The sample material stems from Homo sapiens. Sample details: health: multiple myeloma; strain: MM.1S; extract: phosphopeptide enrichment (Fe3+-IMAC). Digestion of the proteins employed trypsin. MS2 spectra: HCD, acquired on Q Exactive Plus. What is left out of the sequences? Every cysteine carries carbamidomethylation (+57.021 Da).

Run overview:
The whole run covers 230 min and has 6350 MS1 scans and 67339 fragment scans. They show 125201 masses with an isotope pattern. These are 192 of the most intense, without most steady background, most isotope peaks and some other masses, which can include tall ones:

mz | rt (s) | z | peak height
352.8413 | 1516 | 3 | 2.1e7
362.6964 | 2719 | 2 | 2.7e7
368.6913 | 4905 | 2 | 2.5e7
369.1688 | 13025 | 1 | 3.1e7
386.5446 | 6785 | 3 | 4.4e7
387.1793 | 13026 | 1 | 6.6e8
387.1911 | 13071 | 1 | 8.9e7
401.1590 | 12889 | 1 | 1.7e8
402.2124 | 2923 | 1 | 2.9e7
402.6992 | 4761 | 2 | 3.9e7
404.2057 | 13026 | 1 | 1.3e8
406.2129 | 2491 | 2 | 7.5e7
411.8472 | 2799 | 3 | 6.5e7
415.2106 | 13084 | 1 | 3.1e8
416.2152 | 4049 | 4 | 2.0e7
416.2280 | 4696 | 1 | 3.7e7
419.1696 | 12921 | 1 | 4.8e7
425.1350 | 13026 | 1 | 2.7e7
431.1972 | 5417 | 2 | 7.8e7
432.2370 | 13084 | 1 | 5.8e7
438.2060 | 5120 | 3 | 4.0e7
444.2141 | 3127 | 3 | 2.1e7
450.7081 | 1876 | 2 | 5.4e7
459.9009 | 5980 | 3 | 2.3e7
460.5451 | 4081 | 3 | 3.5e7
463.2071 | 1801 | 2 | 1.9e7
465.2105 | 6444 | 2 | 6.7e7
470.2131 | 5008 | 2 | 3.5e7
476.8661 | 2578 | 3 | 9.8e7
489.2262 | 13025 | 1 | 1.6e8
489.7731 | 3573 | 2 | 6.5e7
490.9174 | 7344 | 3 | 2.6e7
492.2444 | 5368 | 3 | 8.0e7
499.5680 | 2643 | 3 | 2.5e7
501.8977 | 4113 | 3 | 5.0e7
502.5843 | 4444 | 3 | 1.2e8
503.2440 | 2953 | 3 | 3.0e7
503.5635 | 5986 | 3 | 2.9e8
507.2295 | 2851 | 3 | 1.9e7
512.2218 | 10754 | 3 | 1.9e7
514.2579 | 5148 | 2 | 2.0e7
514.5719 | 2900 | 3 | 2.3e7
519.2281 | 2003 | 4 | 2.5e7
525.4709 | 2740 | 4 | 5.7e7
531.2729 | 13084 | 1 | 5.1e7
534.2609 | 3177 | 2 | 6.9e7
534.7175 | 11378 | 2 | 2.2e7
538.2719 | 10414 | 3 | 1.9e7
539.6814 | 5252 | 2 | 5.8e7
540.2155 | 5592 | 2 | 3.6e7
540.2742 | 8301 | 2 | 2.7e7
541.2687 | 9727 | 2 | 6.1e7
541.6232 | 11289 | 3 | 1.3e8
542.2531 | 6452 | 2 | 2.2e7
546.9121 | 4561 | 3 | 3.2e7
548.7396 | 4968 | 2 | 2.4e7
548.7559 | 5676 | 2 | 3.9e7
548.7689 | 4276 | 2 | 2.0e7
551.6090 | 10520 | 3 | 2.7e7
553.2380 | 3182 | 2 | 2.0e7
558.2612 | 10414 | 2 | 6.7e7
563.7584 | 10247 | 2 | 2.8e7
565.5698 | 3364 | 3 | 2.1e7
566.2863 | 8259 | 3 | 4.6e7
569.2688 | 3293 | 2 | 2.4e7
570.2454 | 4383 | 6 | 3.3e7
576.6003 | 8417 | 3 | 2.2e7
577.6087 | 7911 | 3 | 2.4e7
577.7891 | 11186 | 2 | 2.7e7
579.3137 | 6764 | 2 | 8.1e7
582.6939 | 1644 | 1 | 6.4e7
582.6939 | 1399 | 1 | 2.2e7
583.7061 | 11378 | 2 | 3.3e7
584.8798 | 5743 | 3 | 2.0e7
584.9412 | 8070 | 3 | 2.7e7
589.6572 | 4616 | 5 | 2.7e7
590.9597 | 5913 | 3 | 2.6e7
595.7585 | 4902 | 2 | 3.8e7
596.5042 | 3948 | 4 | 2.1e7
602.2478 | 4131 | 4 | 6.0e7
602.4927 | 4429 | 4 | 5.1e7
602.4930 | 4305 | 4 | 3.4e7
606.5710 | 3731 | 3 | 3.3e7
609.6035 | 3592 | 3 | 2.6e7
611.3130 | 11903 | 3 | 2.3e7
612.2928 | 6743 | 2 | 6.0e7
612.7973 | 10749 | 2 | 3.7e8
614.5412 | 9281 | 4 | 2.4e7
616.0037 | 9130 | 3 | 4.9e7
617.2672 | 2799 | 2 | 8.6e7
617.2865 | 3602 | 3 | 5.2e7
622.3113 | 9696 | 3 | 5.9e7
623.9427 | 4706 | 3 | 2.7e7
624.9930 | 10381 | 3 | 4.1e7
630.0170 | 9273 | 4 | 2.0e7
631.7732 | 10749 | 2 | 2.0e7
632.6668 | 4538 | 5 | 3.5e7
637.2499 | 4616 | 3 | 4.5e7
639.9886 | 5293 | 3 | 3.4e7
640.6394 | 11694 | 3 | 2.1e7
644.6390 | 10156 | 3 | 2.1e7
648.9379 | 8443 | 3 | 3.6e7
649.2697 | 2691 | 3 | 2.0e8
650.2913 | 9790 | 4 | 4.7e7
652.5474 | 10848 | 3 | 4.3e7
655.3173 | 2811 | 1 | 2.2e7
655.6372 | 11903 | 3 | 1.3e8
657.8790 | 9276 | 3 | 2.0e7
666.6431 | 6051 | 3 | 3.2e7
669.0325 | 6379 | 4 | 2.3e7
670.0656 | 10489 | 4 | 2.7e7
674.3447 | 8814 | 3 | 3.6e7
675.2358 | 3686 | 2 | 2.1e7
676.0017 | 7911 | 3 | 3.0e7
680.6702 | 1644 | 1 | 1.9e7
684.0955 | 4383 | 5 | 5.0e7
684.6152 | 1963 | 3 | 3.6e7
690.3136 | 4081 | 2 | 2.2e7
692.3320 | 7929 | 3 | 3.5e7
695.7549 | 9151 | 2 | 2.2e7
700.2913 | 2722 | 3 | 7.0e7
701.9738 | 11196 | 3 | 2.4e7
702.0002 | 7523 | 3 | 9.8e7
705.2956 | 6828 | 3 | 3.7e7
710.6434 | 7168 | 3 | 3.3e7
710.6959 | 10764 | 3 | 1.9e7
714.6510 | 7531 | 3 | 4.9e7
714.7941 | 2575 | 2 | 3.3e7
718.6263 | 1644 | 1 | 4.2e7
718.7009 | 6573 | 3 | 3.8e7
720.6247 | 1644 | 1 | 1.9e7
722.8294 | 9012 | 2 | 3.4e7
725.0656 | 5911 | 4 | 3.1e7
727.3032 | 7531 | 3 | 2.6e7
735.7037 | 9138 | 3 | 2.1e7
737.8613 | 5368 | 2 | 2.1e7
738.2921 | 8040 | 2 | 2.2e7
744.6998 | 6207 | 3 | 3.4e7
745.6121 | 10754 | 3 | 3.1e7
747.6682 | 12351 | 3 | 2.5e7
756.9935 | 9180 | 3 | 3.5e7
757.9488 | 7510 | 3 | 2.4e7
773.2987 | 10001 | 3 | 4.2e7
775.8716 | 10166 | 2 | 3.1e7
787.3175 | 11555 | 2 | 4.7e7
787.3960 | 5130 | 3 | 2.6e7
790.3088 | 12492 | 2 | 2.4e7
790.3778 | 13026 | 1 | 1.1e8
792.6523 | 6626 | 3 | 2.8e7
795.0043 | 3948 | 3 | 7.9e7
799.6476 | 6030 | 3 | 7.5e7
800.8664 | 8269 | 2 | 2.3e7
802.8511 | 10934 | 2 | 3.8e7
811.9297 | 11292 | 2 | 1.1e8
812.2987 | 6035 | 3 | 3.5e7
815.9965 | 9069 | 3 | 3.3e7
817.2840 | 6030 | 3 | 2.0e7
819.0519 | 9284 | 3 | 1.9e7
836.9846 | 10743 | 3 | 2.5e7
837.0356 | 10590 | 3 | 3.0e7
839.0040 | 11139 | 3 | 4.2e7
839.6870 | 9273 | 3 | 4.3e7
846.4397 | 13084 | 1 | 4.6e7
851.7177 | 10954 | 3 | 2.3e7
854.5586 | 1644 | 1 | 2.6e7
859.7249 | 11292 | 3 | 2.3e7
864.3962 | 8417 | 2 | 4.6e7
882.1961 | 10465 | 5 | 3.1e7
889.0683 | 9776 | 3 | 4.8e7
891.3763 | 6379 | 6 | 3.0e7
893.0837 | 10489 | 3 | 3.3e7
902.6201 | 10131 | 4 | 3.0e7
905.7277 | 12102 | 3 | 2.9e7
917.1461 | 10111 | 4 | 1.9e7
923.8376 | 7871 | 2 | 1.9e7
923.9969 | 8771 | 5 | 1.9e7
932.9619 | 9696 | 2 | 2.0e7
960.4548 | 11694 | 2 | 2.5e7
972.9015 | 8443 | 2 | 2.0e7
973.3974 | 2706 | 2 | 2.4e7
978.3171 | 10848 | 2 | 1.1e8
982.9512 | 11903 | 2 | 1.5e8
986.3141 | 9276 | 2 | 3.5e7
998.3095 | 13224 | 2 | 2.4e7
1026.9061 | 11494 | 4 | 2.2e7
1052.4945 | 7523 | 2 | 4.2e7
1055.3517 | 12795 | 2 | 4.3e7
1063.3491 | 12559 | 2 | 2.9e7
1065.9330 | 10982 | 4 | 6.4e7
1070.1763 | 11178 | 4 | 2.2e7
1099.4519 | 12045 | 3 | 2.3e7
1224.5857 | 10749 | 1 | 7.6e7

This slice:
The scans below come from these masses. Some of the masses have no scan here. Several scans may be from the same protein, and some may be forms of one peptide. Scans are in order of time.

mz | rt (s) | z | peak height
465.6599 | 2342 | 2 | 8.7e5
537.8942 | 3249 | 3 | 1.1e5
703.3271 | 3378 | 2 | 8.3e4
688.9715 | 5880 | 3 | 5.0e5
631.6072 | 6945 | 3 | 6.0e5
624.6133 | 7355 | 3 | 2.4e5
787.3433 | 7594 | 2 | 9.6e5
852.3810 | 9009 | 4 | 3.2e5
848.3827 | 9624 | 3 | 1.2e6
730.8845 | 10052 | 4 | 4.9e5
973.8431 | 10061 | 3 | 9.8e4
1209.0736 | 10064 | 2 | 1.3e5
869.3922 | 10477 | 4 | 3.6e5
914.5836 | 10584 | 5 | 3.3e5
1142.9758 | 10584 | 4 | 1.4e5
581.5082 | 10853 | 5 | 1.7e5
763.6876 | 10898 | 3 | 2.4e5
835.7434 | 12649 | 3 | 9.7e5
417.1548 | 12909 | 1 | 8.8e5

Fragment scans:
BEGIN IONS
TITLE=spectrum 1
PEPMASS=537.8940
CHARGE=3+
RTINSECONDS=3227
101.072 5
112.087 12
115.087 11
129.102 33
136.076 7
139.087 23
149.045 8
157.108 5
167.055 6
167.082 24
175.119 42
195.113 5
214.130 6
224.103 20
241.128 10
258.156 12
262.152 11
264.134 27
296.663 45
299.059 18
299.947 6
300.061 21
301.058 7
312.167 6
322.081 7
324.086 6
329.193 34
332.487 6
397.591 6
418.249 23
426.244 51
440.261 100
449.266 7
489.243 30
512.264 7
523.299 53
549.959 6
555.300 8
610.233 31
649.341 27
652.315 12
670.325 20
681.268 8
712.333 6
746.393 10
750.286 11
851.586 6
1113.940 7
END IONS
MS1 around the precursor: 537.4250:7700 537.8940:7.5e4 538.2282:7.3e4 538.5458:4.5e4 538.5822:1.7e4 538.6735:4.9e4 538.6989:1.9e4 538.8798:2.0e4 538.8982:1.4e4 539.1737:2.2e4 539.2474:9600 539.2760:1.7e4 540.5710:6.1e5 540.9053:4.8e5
Top candidate: RGS(+79.97)SAAASPGS(+79.97)PPPGR [50%] or RGSS(+79.97)AAASPGS(+79.97)PPPGR [45%]
The fragments leave the site open.
Matched peaks, taking the likeliest candidate: 175.119 y1, 329.193 y3, 426.244 y4, 523.299 y5, 262.152 y5++, 214.130 b2, 610.233 b6, 681.268 b7, 157.108 y1-H2O, 312.167 y3-NH3, 296.663 y6-H3PO4++, 649.341 y7-H3PO4, 746.393 y8-H3PO4, 512.264 b6-H3PO4, 670.325 b8-H3PO4, 750.286 b8-H2O, 195.113 int(PP), 322.081 int(PGS(+79.97)), 112.087 immonium R-NH3

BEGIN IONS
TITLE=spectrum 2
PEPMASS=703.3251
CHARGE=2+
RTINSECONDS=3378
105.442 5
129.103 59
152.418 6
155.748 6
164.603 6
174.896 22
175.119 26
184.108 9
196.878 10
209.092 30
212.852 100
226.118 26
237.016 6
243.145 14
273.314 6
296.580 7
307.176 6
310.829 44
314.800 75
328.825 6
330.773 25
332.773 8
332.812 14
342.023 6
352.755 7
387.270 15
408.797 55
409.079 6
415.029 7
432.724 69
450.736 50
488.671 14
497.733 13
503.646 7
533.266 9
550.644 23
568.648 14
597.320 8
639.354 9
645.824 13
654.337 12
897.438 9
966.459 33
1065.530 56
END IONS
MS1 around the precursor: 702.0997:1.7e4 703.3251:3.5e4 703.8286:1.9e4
Top candidate: NKVS(+79.97)EEHDVLR [99%]
Matched peaks: 175.119 y1, 387.270 y3, 639.354 y5, 897.438 y7, 243.145 b2, 966.459 y8-H3PO4, 1065.530 y9-H3PO4, 533.266 y9-H3PO4++, 597.320 y10-H3PO4++, 226.118 b2-NH3, 654.337 precursor-H3PO4++

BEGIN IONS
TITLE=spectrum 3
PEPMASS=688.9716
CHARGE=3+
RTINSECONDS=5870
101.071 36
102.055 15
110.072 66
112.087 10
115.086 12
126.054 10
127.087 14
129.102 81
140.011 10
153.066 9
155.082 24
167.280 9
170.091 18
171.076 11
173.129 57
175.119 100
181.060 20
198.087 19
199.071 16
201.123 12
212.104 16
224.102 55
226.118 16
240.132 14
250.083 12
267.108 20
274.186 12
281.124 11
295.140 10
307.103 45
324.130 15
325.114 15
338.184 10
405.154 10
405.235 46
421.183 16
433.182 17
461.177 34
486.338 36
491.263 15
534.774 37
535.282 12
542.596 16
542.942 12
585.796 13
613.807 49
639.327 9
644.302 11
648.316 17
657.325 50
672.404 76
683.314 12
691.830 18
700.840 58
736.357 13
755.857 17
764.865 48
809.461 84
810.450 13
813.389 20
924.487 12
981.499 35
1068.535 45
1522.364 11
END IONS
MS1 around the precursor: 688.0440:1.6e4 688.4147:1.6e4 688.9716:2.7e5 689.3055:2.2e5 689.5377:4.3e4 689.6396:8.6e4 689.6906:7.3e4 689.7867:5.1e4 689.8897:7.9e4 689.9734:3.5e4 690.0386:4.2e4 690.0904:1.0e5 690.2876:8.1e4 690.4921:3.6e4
Top candidate: QSS(+79.97)GPGASSGTSGDHGELVVR [75%] or QS(+79.97)SGPGASSGTSGDHGELVVR [20%]
The fragments leave the site open.
Matched peaks, taking the likeliest candidate: 175.119 y1, 274.186 y2, 486.338 y4, 672.404 y6, 809.461 y7, 405.235 y7++, 924.487 y8, 981.499 y9, 491.263 y9++, 1068.535 y10, 534.774 y10++, 613.807 y12++, 657.325 y13++, 700.840 y14++, 736.357 y15++, 764.865 y16++, 813.389 y17++, 648.316 y13-H2O++, 691.830 y14-H2O++, 755.857 y16-H2O++, 198.087 b2-H2O, 199.071 b2-NH3, 101.071 a1, 127.087 int(GP-CO), 155.082 int(GP), 212.104 int(GPG), 226.118 int(PGA), 324.130 int(HGE), 102.055 immonium E, 110.072 immonium H, 112.087 immonium R-NH3

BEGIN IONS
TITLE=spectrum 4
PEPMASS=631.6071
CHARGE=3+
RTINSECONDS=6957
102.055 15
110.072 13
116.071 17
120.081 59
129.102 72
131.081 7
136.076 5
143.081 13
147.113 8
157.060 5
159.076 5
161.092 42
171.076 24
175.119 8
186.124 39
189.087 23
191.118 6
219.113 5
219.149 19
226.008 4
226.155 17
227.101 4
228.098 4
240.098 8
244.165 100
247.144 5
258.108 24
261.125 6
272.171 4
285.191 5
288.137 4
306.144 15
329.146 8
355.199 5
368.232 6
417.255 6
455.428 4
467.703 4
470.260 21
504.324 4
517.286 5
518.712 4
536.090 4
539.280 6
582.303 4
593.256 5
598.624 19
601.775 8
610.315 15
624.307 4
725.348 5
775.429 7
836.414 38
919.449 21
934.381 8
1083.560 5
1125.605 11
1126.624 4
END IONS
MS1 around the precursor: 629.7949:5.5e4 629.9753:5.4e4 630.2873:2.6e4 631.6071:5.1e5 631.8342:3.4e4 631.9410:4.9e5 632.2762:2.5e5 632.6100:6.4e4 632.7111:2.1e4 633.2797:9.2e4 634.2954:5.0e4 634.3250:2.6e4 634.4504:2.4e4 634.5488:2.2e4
Top candidate: TSSAFVGKT(+79.97)PEAS(+79.97)PEPK [98%]
Matched peaks: 147.113 y1, 244.165 y2, 470.260 y4, 934.381 y8, 467.703 y8++, 189.087 b2, 593.256 b11++, 129.102 y1-H2O, 226.155 y2-H2O, 355.199 y3-H2O, 539.280 y5-H3PO4, 610.315 y6-H3PO4, 836.414 y8-H3PO4, 601.775 y11-H3PO4++, 171.076 b2-H2O, 258.108 b3-H2O, 329.146 b4-H2O, 161.092 a2, 131.081 int(SA-CO), 159.076 int(SA), 186.124 int(GK), 191.118 int(AF-CO), 219.113 int(AF), 219.149 int(FV-CO), 227.101 int(PE), 247.144 int(FV), 285.191 int(VGK), 306.144 int(SAF), 102.055 immonium E, 120.081 immonium F

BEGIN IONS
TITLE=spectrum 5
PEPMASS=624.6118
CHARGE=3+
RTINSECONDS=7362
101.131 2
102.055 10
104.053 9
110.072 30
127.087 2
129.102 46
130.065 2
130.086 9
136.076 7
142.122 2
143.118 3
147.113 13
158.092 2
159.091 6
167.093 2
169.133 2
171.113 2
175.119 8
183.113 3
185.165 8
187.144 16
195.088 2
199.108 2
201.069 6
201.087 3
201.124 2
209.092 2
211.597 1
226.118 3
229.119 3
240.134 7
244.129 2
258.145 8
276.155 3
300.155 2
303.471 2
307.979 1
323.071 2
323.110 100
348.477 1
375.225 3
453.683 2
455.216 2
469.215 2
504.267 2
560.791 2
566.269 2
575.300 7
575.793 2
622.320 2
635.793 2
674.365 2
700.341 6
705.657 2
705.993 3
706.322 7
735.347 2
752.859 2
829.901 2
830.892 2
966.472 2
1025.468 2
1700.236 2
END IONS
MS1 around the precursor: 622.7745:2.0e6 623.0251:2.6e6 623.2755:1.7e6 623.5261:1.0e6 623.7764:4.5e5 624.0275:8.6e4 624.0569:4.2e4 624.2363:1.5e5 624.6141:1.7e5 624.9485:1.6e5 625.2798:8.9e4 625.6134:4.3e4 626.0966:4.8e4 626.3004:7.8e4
Top candidate: MDKS(+79.97)AVGHEYVAEVEK [99%]
Matched peaks: 147.113 y1, 276.155 y2, 375.225 y3, 504.267 y4, 575.300 y5, 674.365 y6, 966.472 y8, 453.683 b8++, 129.102 y1-H2O, 130.086 y1-NH3, 258.145 y2-H2O, 700.341 y13-H3PO4++, 469.215 b9-H3PO4++, 635.793 b12-H3PO4++, 300.155 int(VAE), 102.055 immonium E, 104.053 immonium M, 110.072 immonium H, 136.076 immonium Y

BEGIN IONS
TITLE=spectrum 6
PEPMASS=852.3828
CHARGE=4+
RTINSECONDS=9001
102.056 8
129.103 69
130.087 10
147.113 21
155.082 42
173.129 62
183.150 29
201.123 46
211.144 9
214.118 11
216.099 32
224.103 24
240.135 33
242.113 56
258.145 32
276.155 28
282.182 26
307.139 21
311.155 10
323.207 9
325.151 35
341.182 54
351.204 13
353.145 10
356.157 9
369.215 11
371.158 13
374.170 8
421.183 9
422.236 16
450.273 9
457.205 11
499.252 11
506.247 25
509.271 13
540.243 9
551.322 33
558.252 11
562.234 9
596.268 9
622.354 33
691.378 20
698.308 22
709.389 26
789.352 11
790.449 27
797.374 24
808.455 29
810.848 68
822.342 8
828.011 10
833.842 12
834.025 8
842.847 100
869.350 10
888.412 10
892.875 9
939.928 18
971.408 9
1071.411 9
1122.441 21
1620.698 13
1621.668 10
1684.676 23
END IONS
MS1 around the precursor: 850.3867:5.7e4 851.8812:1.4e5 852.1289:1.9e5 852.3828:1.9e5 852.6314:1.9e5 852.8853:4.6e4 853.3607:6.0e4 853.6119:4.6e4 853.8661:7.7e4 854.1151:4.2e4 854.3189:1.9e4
Top candidate: TVGT(+79.97)PIASVPGSTNTGTVPGSEKDSDSM(+15.99)ETEEK isolated at M+2 [70%] or T(+79.97)VGTPIASVPGSTNTGTVPGSEKDSDSM(+15.99)ETEEK isolated at M+2 [15%]
The fragments leave the site open.
Matched peaks, taking the likeliest candidate: 147.113 y1, 276.155 y2, 506.247 y4, 869.350 y7, 1071.411 y9, 1684.676 y15, 842.847 y15++, 562.234 y15+++, 971.408 y18++, 201.123 b2, 258.145 b3, 129.103 y1-H2O, 130.087 y1-NH3, 1122.441 y10-CH4SO, 810.848 y15-CH4SO++, 833.842 y15-H2O++, 240.135 b3-H2O, 341.182 b4-H3PO4, 551.322 b6-H3PO4, 622.354 b7-H3PO4, 709.389 b8-H3PO4, 789.352 b8-H2O, 808.455 b9-H3PO4, 888.412 b9-H2O, 1620.698 b32-H2O++, 173.129 a2, 155.082 int(PG), 183.150 int(PI-CO), 211.144 int(PI), 216.099 int(TN), 224.103 int(PGS-H2O), 242.113 int(PGS), 282.182 int(PIA), 369.215 int(PIAS), 371.158 int(PGSE), 374.170 int(TNTG), 457.205 int(PGSTN), 499.252 int(PGSEK), 558.252 int(PGSTNT), 102.056 immonium E

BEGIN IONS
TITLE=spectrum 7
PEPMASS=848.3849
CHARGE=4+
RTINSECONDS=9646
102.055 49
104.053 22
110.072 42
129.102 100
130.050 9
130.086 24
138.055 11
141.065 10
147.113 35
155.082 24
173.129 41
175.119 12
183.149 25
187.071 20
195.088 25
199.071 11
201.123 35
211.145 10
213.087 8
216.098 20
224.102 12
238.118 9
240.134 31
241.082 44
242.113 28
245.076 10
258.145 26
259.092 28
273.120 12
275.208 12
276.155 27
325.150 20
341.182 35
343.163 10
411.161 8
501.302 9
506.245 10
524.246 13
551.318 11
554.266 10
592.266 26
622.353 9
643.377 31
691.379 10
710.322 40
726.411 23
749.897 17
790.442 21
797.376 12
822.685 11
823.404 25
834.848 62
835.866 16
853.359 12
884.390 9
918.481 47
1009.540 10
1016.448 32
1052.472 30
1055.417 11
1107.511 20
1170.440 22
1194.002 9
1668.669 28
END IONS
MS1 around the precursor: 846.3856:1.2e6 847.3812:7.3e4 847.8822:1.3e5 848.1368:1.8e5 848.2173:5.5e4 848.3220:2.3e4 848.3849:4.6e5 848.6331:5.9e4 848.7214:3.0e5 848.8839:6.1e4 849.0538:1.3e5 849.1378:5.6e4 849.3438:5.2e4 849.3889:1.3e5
Top candidate: TVGT(+79.97)PIASVPGSTNTGTVPGSEKDSDSMETEEK isolated at M+2 [45%] or T(+79.97)VGTPIASVPGSTNTGTVPGSEKDSDSMETEEK isolated at M+2 [15%] or TVGTPIAS(+79.97)VPGSTNTGTVPGSEKDSDSMETEEK isolated at M+2 [10%] or TVGT(+79.97)PIASVPGSTN(+0.98)TGTVPGSEKDSDSMETEEK isolated at M+1 [5%]
Matched peaks, taking the likeliest candidate: 147.113 y1, 276.155 y2, 506.245 y4, 853.359 y7, 1055.417 y9, 1170.440 y10, 834.848 y15++, 884.390 y16++, 201.123 b2, 258.145 b3, 129.102 y1-H2O, 130.086 y1-NH3, 240.134 b3-H2O, 341.182 b4-H3PO4, 551.318 b6-H3PO4, 622.353 b7-H3PO4, 173.129 a2, 224.102 int(PGS-H2O), 242.113 int(PGS), 273.120 int(NTG), 343.163 int(PGST), 102.055 immonium E, 104.053 immonium M

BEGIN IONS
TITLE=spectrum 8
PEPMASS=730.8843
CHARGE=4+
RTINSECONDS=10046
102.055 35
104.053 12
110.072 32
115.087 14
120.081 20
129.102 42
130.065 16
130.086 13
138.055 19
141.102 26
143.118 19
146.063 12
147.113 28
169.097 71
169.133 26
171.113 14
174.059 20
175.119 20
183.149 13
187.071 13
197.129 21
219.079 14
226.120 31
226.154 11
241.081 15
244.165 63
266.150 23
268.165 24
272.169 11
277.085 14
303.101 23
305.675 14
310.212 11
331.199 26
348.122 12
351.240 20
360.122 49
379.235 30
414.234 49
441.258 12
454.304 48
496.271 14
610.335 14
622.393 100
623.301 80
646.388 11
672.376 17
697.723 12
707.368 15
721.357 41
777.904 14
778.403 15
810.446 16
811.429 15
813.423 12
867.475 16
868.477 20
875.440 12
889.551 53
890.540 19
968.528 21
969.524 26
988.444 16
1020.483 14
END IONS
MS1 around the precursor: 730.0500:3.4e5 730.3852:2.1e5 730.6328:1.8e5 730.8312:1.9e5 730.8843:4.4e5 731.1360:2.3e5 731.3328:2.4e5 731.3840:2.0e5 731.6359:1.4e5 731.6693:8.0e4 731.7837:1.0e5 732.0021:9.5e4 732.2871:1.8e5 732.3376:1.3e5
Top candidate: AVTKRS(+79.97)PEAPQPVIAM(+15.99)EEPAVPAPLPK isolated at M+1 [80%] or AVT(+79.97)KRSPEAPQPVIAM(+15.99)EEPAVPAPLPK isolated at M+1 [10%]
The fragments leave the site open.
Matched peaks, taking the likeliest candidate: 147.113 y1, 244.165 y2, 454.304 y4, 622.393 y6, 889.551 y9, 171.113 b2, 1020.483 b9, 623.301 b11++, 721.357 b13++, 777.904 b14++, 813.423 b15++, 129.102 y1-H2O, 130.086 y1-NH3, 226.154 y2-H2O, 672.376 b13-H3PO4++, 143.118 a2, 266.150 int(PAP), 268.165 int(PAV), 310.212 int(PVI), 348.122 int(AM(+15.99)E), 379.235 int(PAPL), 102.055 immonium E, 104.053 immonium M, 778.403 b14++ isotope

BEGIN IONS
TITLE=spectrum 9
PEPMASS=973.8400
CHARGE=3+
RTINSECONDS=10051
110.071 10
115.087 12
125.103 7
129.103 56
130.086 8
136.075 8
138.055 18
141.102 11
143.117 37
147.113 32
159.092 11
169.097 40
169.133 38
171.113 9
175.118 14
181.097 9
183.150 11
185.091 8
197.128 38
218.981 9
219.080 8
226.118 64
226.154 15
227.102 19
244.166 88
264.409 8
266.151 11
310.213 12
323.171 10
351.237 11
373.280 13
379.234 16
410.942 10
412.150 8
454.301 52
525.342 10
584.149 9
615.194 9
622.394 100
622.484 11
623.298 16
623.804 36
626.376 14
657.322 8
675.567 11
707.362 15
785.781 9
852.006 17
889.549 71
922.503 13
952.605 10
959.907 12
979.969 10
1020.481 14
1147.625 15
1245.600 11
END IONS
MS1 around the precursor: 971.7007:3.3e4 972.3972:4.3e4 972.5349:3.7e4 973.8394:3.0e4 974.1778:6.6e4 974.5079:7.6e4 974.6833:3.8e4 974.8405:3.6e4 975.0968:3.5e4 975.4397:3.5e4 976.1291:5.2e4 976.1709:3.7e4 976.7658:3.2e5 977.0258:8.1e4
Top candidate: AVTKRS(+79.97)PEAPQPVIAM(+15.99)EEPAVPAPLPK [75%] or AVT(+79.97)KRSPEAPQPVIAM(+15.99)EEPAVPAPLPK [10%]
The fragments leave the site open.
Matched peaks, taking the likeliest candidate: 147.113 y1, 244.166 y2, 454.301 y4, 525.342 y5, 622.394 y6, 889.549 y9, 1147.625 y11, 171.113 b2, 1020.481 b9, 1245.600 b11, 623.298 b11++, 129.103 y1-H2O, 130.086 y1-NH3, 226.154 y2-H2O, 922.503 b9-H3PO4, 143.117 a2, 141.102 int(AP-CO), 169.097 int(AP), 169.133 int(PV-CO), 197.128 int(PV), 219.080 int(AM(+15.99)), 226.118 int(PQ), 227.102 int(PE), 266.151 int(PAP), 310.213 int(PVI), 323.171 int(PQP), 379.234 int(PAPL), 657.322 int(PVIAM(+15.99)E)

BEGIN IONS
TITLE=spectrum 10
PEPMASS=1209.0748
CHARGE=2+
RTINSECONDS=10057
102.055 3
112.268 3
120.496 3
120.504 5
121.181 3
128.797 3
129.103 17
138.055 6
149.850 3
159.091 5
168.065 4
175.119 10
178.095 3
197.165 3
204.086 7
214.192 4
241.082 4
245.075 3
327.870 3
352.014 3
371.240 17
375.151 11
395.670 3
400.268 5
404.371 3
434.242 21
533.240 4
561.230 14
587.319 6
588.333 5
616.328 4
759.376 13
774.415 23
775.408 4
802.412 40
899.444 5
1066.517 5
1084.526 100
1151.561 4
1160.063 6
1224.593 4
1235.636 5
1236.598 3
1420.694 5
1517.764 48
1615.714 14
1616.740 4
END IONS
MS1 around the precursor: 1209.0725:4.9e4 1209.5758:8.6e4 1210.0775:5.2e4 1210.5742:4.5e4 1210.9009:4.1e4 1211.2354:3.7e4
Top candidate: KISSEAWPPVGT(+79.97)PPSSESEPVR [90%]
Matched peaks: 175.119 y1, 371.240 y3, 587.319 y5, 1084.526 y10, 1615.714 y15, 616.328 b6, 802.412 b7, 1066.517 y10-H2O, 1224.593 y12-H3PO4, 1420.694 y14-H3PO4, 1517.764 y15-H3PO4, 759.376 y15-H3PO4++, 1235.636 b12-H3PO4, 214.192 a2, 588.333 a6, 774.415 a7, 1160.063 precursor-H3PO4++, 375.151 int(SSEA), 102.055 immonium E, 159.091 immonium W

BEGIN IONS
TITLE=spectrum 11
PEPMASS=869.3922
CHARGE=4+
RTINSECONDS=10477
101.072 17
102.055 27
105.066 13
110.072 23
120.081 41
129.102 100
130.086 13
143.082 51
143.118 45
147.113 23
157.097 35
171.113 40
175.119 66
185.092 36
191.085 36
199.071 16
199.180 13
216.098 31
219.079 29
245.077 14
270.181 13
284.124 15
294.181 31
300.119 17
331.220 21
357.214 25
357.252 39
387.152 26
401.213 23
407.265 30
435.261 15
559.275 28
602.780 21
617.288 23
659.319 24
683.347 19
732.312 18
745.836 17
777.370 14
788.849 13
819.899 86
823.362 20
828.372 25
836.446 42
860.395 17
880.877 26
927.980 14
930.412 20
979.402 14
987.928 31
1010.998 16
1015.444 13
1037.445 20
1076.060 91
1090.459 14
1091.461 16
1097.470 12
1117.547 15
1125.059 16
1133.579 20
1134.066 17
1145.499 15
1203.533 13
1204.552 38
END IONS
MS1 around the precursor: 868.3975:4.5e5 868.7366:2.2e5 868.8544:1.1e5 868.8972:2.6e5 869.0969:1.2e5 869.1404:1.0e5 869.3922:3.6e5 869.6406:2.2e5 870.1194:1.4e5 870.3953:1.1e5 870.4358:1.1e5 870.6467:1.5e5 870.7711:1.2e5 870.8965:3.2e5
Top candidate: AVVTEPAKGEEAFQMS(+79.97)EVDEESGLKDSEPER isolated at M+1 [60%] or AVVT(+79.97)EPAKGEEAFQMSEVDEESGLKDSEPER isolated at M+1 [30%]
The fragments leave the site open.
Matched peaks, taking the likeliest candidate: 175.119 y1, 401.213 y3, 617.288 y5, 732.312 y6, 1117.547 y10, 559.275 y10++, 745.836 y13++, 171.113 b2, 270.181 b3, 1097.470 y19-H3PO4++, 836.446 b9-NH3, 143.118 a2, 357.214 int(LKD), 387.152 int(GEEA), 101.072 immonium Q, 102.055 immonium E, 120.081 immonium F

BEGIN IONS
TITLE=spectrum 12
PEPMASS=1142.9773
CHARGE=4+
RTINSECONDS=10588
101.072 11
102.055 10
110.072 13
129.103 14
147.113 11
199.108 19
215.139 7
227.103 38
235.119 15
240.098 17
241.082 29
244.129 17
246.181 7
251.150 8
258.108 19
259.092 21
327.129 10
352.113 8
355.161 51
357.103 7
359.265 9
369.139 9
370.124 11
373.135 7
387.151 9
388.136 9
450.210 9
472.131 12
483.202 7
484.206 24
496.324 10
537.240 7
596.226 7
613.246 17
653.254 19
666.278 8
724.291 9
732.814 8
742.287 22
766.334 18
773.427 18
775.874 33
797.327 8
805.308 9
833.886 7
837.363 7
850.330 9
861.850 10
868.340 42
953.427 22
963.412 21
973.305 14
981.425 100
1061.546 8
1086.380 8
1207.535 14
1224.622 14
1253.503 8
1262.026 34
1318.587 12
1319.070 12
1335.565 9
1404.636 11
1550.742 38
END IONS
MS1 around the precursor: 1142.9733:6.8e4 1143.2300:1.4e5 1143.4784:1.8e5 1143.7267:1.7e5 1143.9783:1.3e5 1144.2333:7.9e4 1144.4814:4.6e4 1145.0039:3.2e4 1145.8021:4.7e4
Top candidate: GSAPHSESDLPEQEEEILGS(+79.97)DDDEQEDPNDYCKGGYHLVK [99%]
Matched peaks: 147.113 y1, 246.181 y2, 359.265 y3, 496.324 y4, 773.427 y7, 1061.546 y9, 1224.622 y10, 1550.742 y13, 775.874 y13++, 450.210 b5, 537.240 b6, 666.278 b7, 868.340 b9, 981.425 b10, 1207.535 b12, 1335.565 b13, 732.814 b14++, 797.327 b15++, 861.850 b16++, 129.103 y1-H2O, 953.427 y16-NH3++, 1262.026 y22-H3PO4++, 850.330 b9-H2O, 963.412 b10-H2O, 724.291 b14-NH3++, 199.108 int(PE-CO), 227.103 int(PE), 235.119 int(PH), 240.098 int(EQ-H2O), 241.082 int(EE-H2O), 251.150 int(HL), 258.108 int(EQ), 259.092 int(EE), 327.129 int(DPN), 355.161 int(PEQ), 369.139 int(EQE-H2O), 370.124 int(EEE-H2O), 373.135 int(DEQ), 387.151 int(EQE), 388.136 int(EEE), 484.206 int(PEQE), 613.246 int(PEQEE), 653.254 int(PHSESD), 742.287 int(PEQEEE), 101.072 immonium Q, 102.055 immonium E, 110.072 immonium H

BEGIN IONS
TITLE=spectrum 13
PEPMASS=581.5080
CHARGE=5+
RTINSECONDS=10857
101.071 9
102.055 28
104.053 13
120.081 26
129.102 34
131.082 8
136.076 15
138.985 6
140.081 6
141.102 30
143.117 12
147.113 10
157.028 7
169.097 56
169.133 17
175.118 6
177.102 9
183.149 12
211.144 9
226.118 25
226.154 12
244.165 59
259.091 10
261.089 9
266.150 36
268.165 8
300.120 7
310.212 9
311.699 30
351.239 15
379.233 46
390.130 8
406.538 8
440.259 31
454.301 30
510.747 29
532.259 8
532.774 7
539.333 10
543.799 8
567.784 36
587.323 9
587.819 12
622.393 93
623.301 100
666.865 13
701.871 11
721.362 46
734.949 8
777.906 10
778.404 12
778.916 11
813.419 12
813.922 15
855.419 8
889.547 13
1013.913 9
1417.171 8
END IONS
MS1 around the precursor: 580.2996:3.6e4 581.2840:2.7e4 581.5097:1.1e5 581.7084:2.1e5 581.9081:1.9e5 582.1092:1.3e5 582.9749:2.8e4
Top candidate: AVTKRS(+79.97)PEAPQPVIAMEEPAVPAPLPK [75%] or AVT(+79.97)KRSPEAPQPVIAMEEPAVPAPLPK [10%]
The fragments leave the site open.
Matched peaks, taking the likeliest candidate: 147.113 y1, 244.165 y2, 454.301 y4, 622.393 y6, 311.699 y6++, 889.547 y9, 510.747 b9++, 623.301 b11++, 721.362 b13++, 777.906 b14++, 813.419 b15++, 129.102 y1-H2O, 226.154 y2-H2O, 539.333 b5-NH3, 143.117 a2, 141.102 int(AP-CO), 169.097 int(AP), 183.149 int(PL-CO), 211.144 int(PL), 226.118 int(PQ), 259.091 int(EE), 261.089 int(ME), 266.150 int(PAP), 268.165 int(PAV), 310.212 int(PVI), 379.233 int(PAPL), 390.130 int(MEE), 101.071 immonium Q, 102.055 immonium E, 104.053 immonium M, 778.404 b14++ isotope, 813.922 b15++ isotope

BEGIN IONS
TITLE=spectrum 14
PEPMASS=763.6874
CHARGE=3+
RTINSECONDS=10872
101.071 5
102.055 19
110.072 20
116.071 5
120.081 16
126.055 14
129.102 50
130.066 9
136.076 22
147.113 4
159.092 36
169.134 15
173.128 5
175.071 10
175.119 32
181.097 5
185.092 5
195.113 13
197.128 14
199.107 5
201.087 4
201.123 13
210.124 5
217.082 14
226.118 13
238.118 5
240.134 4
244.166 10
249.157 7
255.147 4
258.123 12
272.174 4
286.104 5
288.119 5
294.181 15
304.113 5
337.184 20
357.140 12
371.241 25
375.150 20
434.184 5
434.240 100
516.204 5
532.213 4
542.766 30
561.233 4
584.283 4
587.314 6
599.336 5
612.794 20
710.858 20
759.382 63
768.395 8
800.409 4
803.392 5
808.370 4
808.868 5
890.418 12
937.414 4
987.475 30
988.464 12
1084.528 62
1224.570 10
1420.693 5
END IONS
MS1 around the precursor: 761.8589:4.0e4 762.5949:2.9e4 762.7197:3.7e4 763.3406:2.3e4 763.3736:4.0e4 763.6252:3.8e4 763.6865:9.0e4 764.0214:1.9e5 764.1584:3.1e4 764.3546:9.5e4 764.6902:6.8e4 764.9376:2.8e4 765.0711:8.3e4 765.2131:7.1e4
Against scan 10, this peptide measures about 128.09 Da lighter. The peaks in common include scan 10's y1, y3, y5 and y10.
Top candidate: ISSEAWPPVGT(+79.97)PPSSESEPVR [99%]
Matched peaks: 175.119 y1, 371.241 y3, 587.314 y5, 803.392 y7, 890.418 y8, 987.475 y9, 1084.528 y10, 542.766 y10++, 808.370 y15++, 201.123 b2, 584.283 y11-H3PO4++, 612.794 y12-H3PO4++, 1420.693 y14-H3PO4, 710.858 y14-H3PO4++, 759.382 y15-H3PO4++, 173.128 a2, 169.134 int(PV-CO), 175.071 int(SS), 185.092 int(PS), 195.113 int(PP), 197.128 int(PV), 201.087 int(EA), 217.082 int(SE), 258.123 int(AW), 286.104 int(SSE-H2O), 288.119 int(SEA), 294.181 int(PPV), 304.113 int(SSE), 375.150 int(SSEA), 532.213 int(PPVGT(+79.97)), 102.055 immonium E, 159.092 immonium W, 808.868 y15++ isotope

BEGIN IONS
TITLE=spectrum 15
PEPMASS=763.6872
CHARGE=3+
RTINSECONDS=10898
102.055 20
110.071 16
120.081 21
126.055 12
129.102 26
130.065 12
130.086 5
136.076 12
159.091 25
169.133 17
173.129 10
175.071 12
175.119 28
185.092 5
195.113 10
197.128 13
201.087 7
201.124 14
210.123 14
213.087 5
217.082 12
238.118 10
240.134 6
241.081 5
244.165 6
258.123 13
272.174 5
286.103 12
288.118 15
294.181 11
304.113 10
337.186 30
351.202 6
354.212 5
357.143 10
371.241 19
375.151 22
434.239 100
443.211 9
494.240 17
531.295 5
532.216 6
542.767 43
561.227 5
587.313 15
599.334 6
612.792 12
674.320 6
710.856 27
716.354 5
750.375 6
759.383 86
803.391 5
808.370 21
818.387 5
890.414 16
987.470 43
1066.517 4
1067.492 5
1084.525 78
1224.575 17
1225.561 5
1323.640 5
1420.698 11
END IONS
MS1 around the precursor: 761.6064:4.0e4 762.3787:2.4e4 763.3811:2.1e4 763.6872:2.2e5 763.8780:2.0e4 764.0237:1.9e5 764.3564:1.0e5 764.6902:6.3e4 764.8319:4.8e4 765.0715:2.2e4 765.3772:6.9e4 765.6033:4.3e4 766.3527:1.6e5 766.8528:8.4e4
Same precursor as scan 14 and at about the same time. The peaks in common include that scan's y3, y5, y7, y8, y9, y10, y10++ and y15++.
Top candidate: ISSEAWPPVGT(+79.97)PPSSESEPVR [99%]
Matched peaks: 175.119 y1, 371.241 y3, 587.313 y5, 716.354 y6, 803.391 y7, 890.414 y8, 987.470 y9, 494.240 y9++, 1084.525 y10, 542.767 y10++, 808.370 y15++, 201.124 b2, 674.320 b6, 354.212 y3-NH3, 1066.517 y10-H2O, 1067.492 y10-NH3, 1224.575 y12-H3PO4, 612.792 y12-H3PO4++, 1323.640 y13-H3PO4, 1420.698 y14-H3PO4, 710.856 y14-H3PO4++, 759.383 y15-H3PO4++, 173.129 a2, 169.133 int(PV-CO), 175.071 int(SS), 185.092 int(PS), 195.113 int(PP), 197.128 int(PV), 201.087 int(EA), 217.082 int(SE), 258.123 int(AW), 286.103 int(SSE-H2O), 288.118 int(SEA), 294.181 int(PPV), 304.113 int(SSE), 351.202 int(PPVG), 375.151 int(SSEA), 532.216 int(PPVGT(+79.97)), 102.055 immonium E, 159.091 immonium W

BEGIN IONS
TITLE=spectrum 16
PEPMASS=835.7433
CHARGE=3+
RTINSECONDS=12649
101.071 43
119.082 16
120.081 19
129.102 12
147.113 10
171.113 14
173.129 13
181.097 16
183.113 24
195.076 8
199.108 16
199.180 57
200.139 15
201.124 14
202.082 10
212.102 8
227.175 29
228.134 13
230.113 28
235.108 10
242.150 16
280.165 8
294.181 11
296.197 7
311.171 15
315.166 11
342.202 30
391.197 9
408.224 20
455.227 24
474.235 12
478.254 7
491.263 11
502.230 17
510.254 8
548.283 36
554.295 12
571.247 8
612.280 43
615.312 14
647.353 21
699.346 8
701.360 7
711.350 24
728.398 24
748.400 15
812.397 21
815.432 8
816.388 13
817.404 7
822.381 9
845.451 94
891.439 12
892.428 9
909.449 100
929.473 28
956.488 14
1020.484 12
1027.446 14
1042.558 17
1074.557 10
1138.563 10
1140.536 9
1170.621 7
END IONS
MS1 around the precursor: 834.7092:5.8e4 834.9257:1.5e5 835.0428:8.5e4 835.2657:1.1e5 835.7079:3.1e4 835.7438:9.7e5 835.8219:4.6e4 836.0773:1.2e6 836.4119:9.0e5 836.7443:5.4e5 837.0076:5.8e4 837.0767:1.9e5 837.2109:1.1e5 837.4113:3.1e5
Top candidate: LLDFGS(+79.97)LSNLQVTQPTVGM(+15.99)NFK [85%] or LLDFGSLS(+79.97)NLQVTQPTVGM(+15.99)NFK [15%]
The fragments leave the site open.
Matched peaks, taking the likeliest candidate: 147.113 y1, 294.181 y2, 408.224 y3, 612.280 y5, 711.350 y6, 812.397 y7, 909.449 y8, 455.227 y8++, 1138.563 y10, 227.175 b2, 342.202 b3, 1027.446 b9, 1140.536 b10, 129.102 y1-H2O, 391.197 y3-NH3, 491.263 y4-CH4SO, 548.283 y5-CH4SO, 647.353 y6-CH4SO, 748.400 y7-CH4SO, 845.451 y8-CH4SO, 891.439 y8-H2O, 892.428 y8-NH3, 1020.484 y9-NH3, 510.254 y9-H2O++, 1074.557 y10-CH4SO, 615.312 b6-H3PO4, 728.398 b7-H3PO4, 815.432 b8-H3PO4, 929.473 b9-H3PO4, 1042.558 b10-H3PO4, 1170.621 b11-H3PO4, 199.180 a2, 171.113 int(PT-CO), 173.129 int(LS-CO), 181.097 int(PT-H2O), 183.113 int(LS-H2O), 199.108 int(PT), 200.139 int(NL-CO), 201.124 int(LS), 202.082 int(SN), 212.102 int(TQ-H2O), 228.134 int(NL), 230.113 int(TQ), 242.150 int(LQ), 315.166 int(LSN), 502.230 int(PTVGM(+15.99)), 101.071 immonium Q, 120.081 immonium F

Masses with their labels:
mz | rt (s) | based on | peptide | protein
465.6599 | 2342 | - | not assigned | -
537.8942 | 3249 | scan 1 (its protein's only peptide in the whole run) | RGS(+79.97)SAAASPGS(+79.97)PPPGR (site uncertain) | STK32C (rests on one peptide)
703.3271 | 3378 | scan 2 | NKVS(+79.97)EEHDVLR | HCLS1
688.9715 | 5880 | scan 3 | QSS(+79.97)GPGASSGTSGDHGELVVR (site uncertain) | a variant or close relative of EEF1D
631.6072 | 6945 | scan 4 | TSSAFVGKT(+79.97)PEAS(+79.97)PEPK | PSMD1
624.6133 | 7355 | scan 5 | MDKS(+79.97)AVGHEYVAEVEK | HCLS1
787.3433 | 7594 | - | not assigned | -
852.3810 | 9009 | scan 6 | TVGT(+79.97)PIASVPGSTNTGTVPGSEKDSDSM(+15.99)ETEEK isolated at M+2 (site uncertain) | PSMD1
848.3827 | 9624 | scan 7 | TVGT(+79.97)PIASVPGSTNTGTVPGSEKDSDSMETEEK isolated at M+2 (only a guess) | PSMD1, if the peptide is right
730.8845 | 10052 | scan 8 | AVTKRS(+79.97)PEAPQPVIAM(+15.99)EEPAVPAPLPK isolated at M+1 (site uncertain) | HCLS1
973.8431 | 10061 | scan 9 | AVTKRS(+79.97)PEAPQPVIAM(+15.99)EEPAVPAPLPK (site uncertain) | HCLS1
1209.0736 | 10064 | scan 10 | KISSEAWPPVGT(+79.97)PPSSESEPVR | HCLS1
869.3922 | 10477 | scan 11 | AVVTEPAKGEEAFQMS(+79.97)EVDEESGLKDSEPER isolated at M+1 (site uncertain) | ZNF638
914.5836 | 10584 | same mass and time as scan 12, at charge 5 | GSAPHSESDLPEQEEEILGS(+79.97)DDDEQEDPNDYCKGGYHLVK | SRPK1
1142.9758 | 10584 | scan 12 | GSAPHSESDLPEQEEEILGS(+79.97)DDDEQEDPNDYCKGGYHLVK | SRPK1
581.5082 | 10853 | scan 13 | AVTKRS(+79.97)PEAPQPVIAMEEPAVPAPLPK (site uncertain) | HCLS1
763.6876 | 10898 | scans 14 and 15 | ISSEAWPPVGT(+79.97)PPSSESEPVR | HCLS1
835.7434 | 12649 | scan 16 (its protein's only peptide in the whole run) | LLDFGS(+79.97)LSNLQVTQPTVGM(+15.99)NFK (site uncertain) | RPS17 (rests on one peptide)
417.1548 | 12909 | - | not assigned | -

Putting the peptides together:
- Scans 2, 5, 8, 9, 10, 13, 14 and 15: 5 peptides of Hematopoietic lineage cell-specific protein (HCLS1, P14317). These scans cover residues 59-69, 94-109 and 270-318 of its 486 residues.
- Scans 4 and 6: 2 peptides of 26S proteasome non-ATPase regulatory subunit 1 (PSMD1, Q99460). These scans cover residues 270-319 of its 953 residues. Scan 7 may belong here too.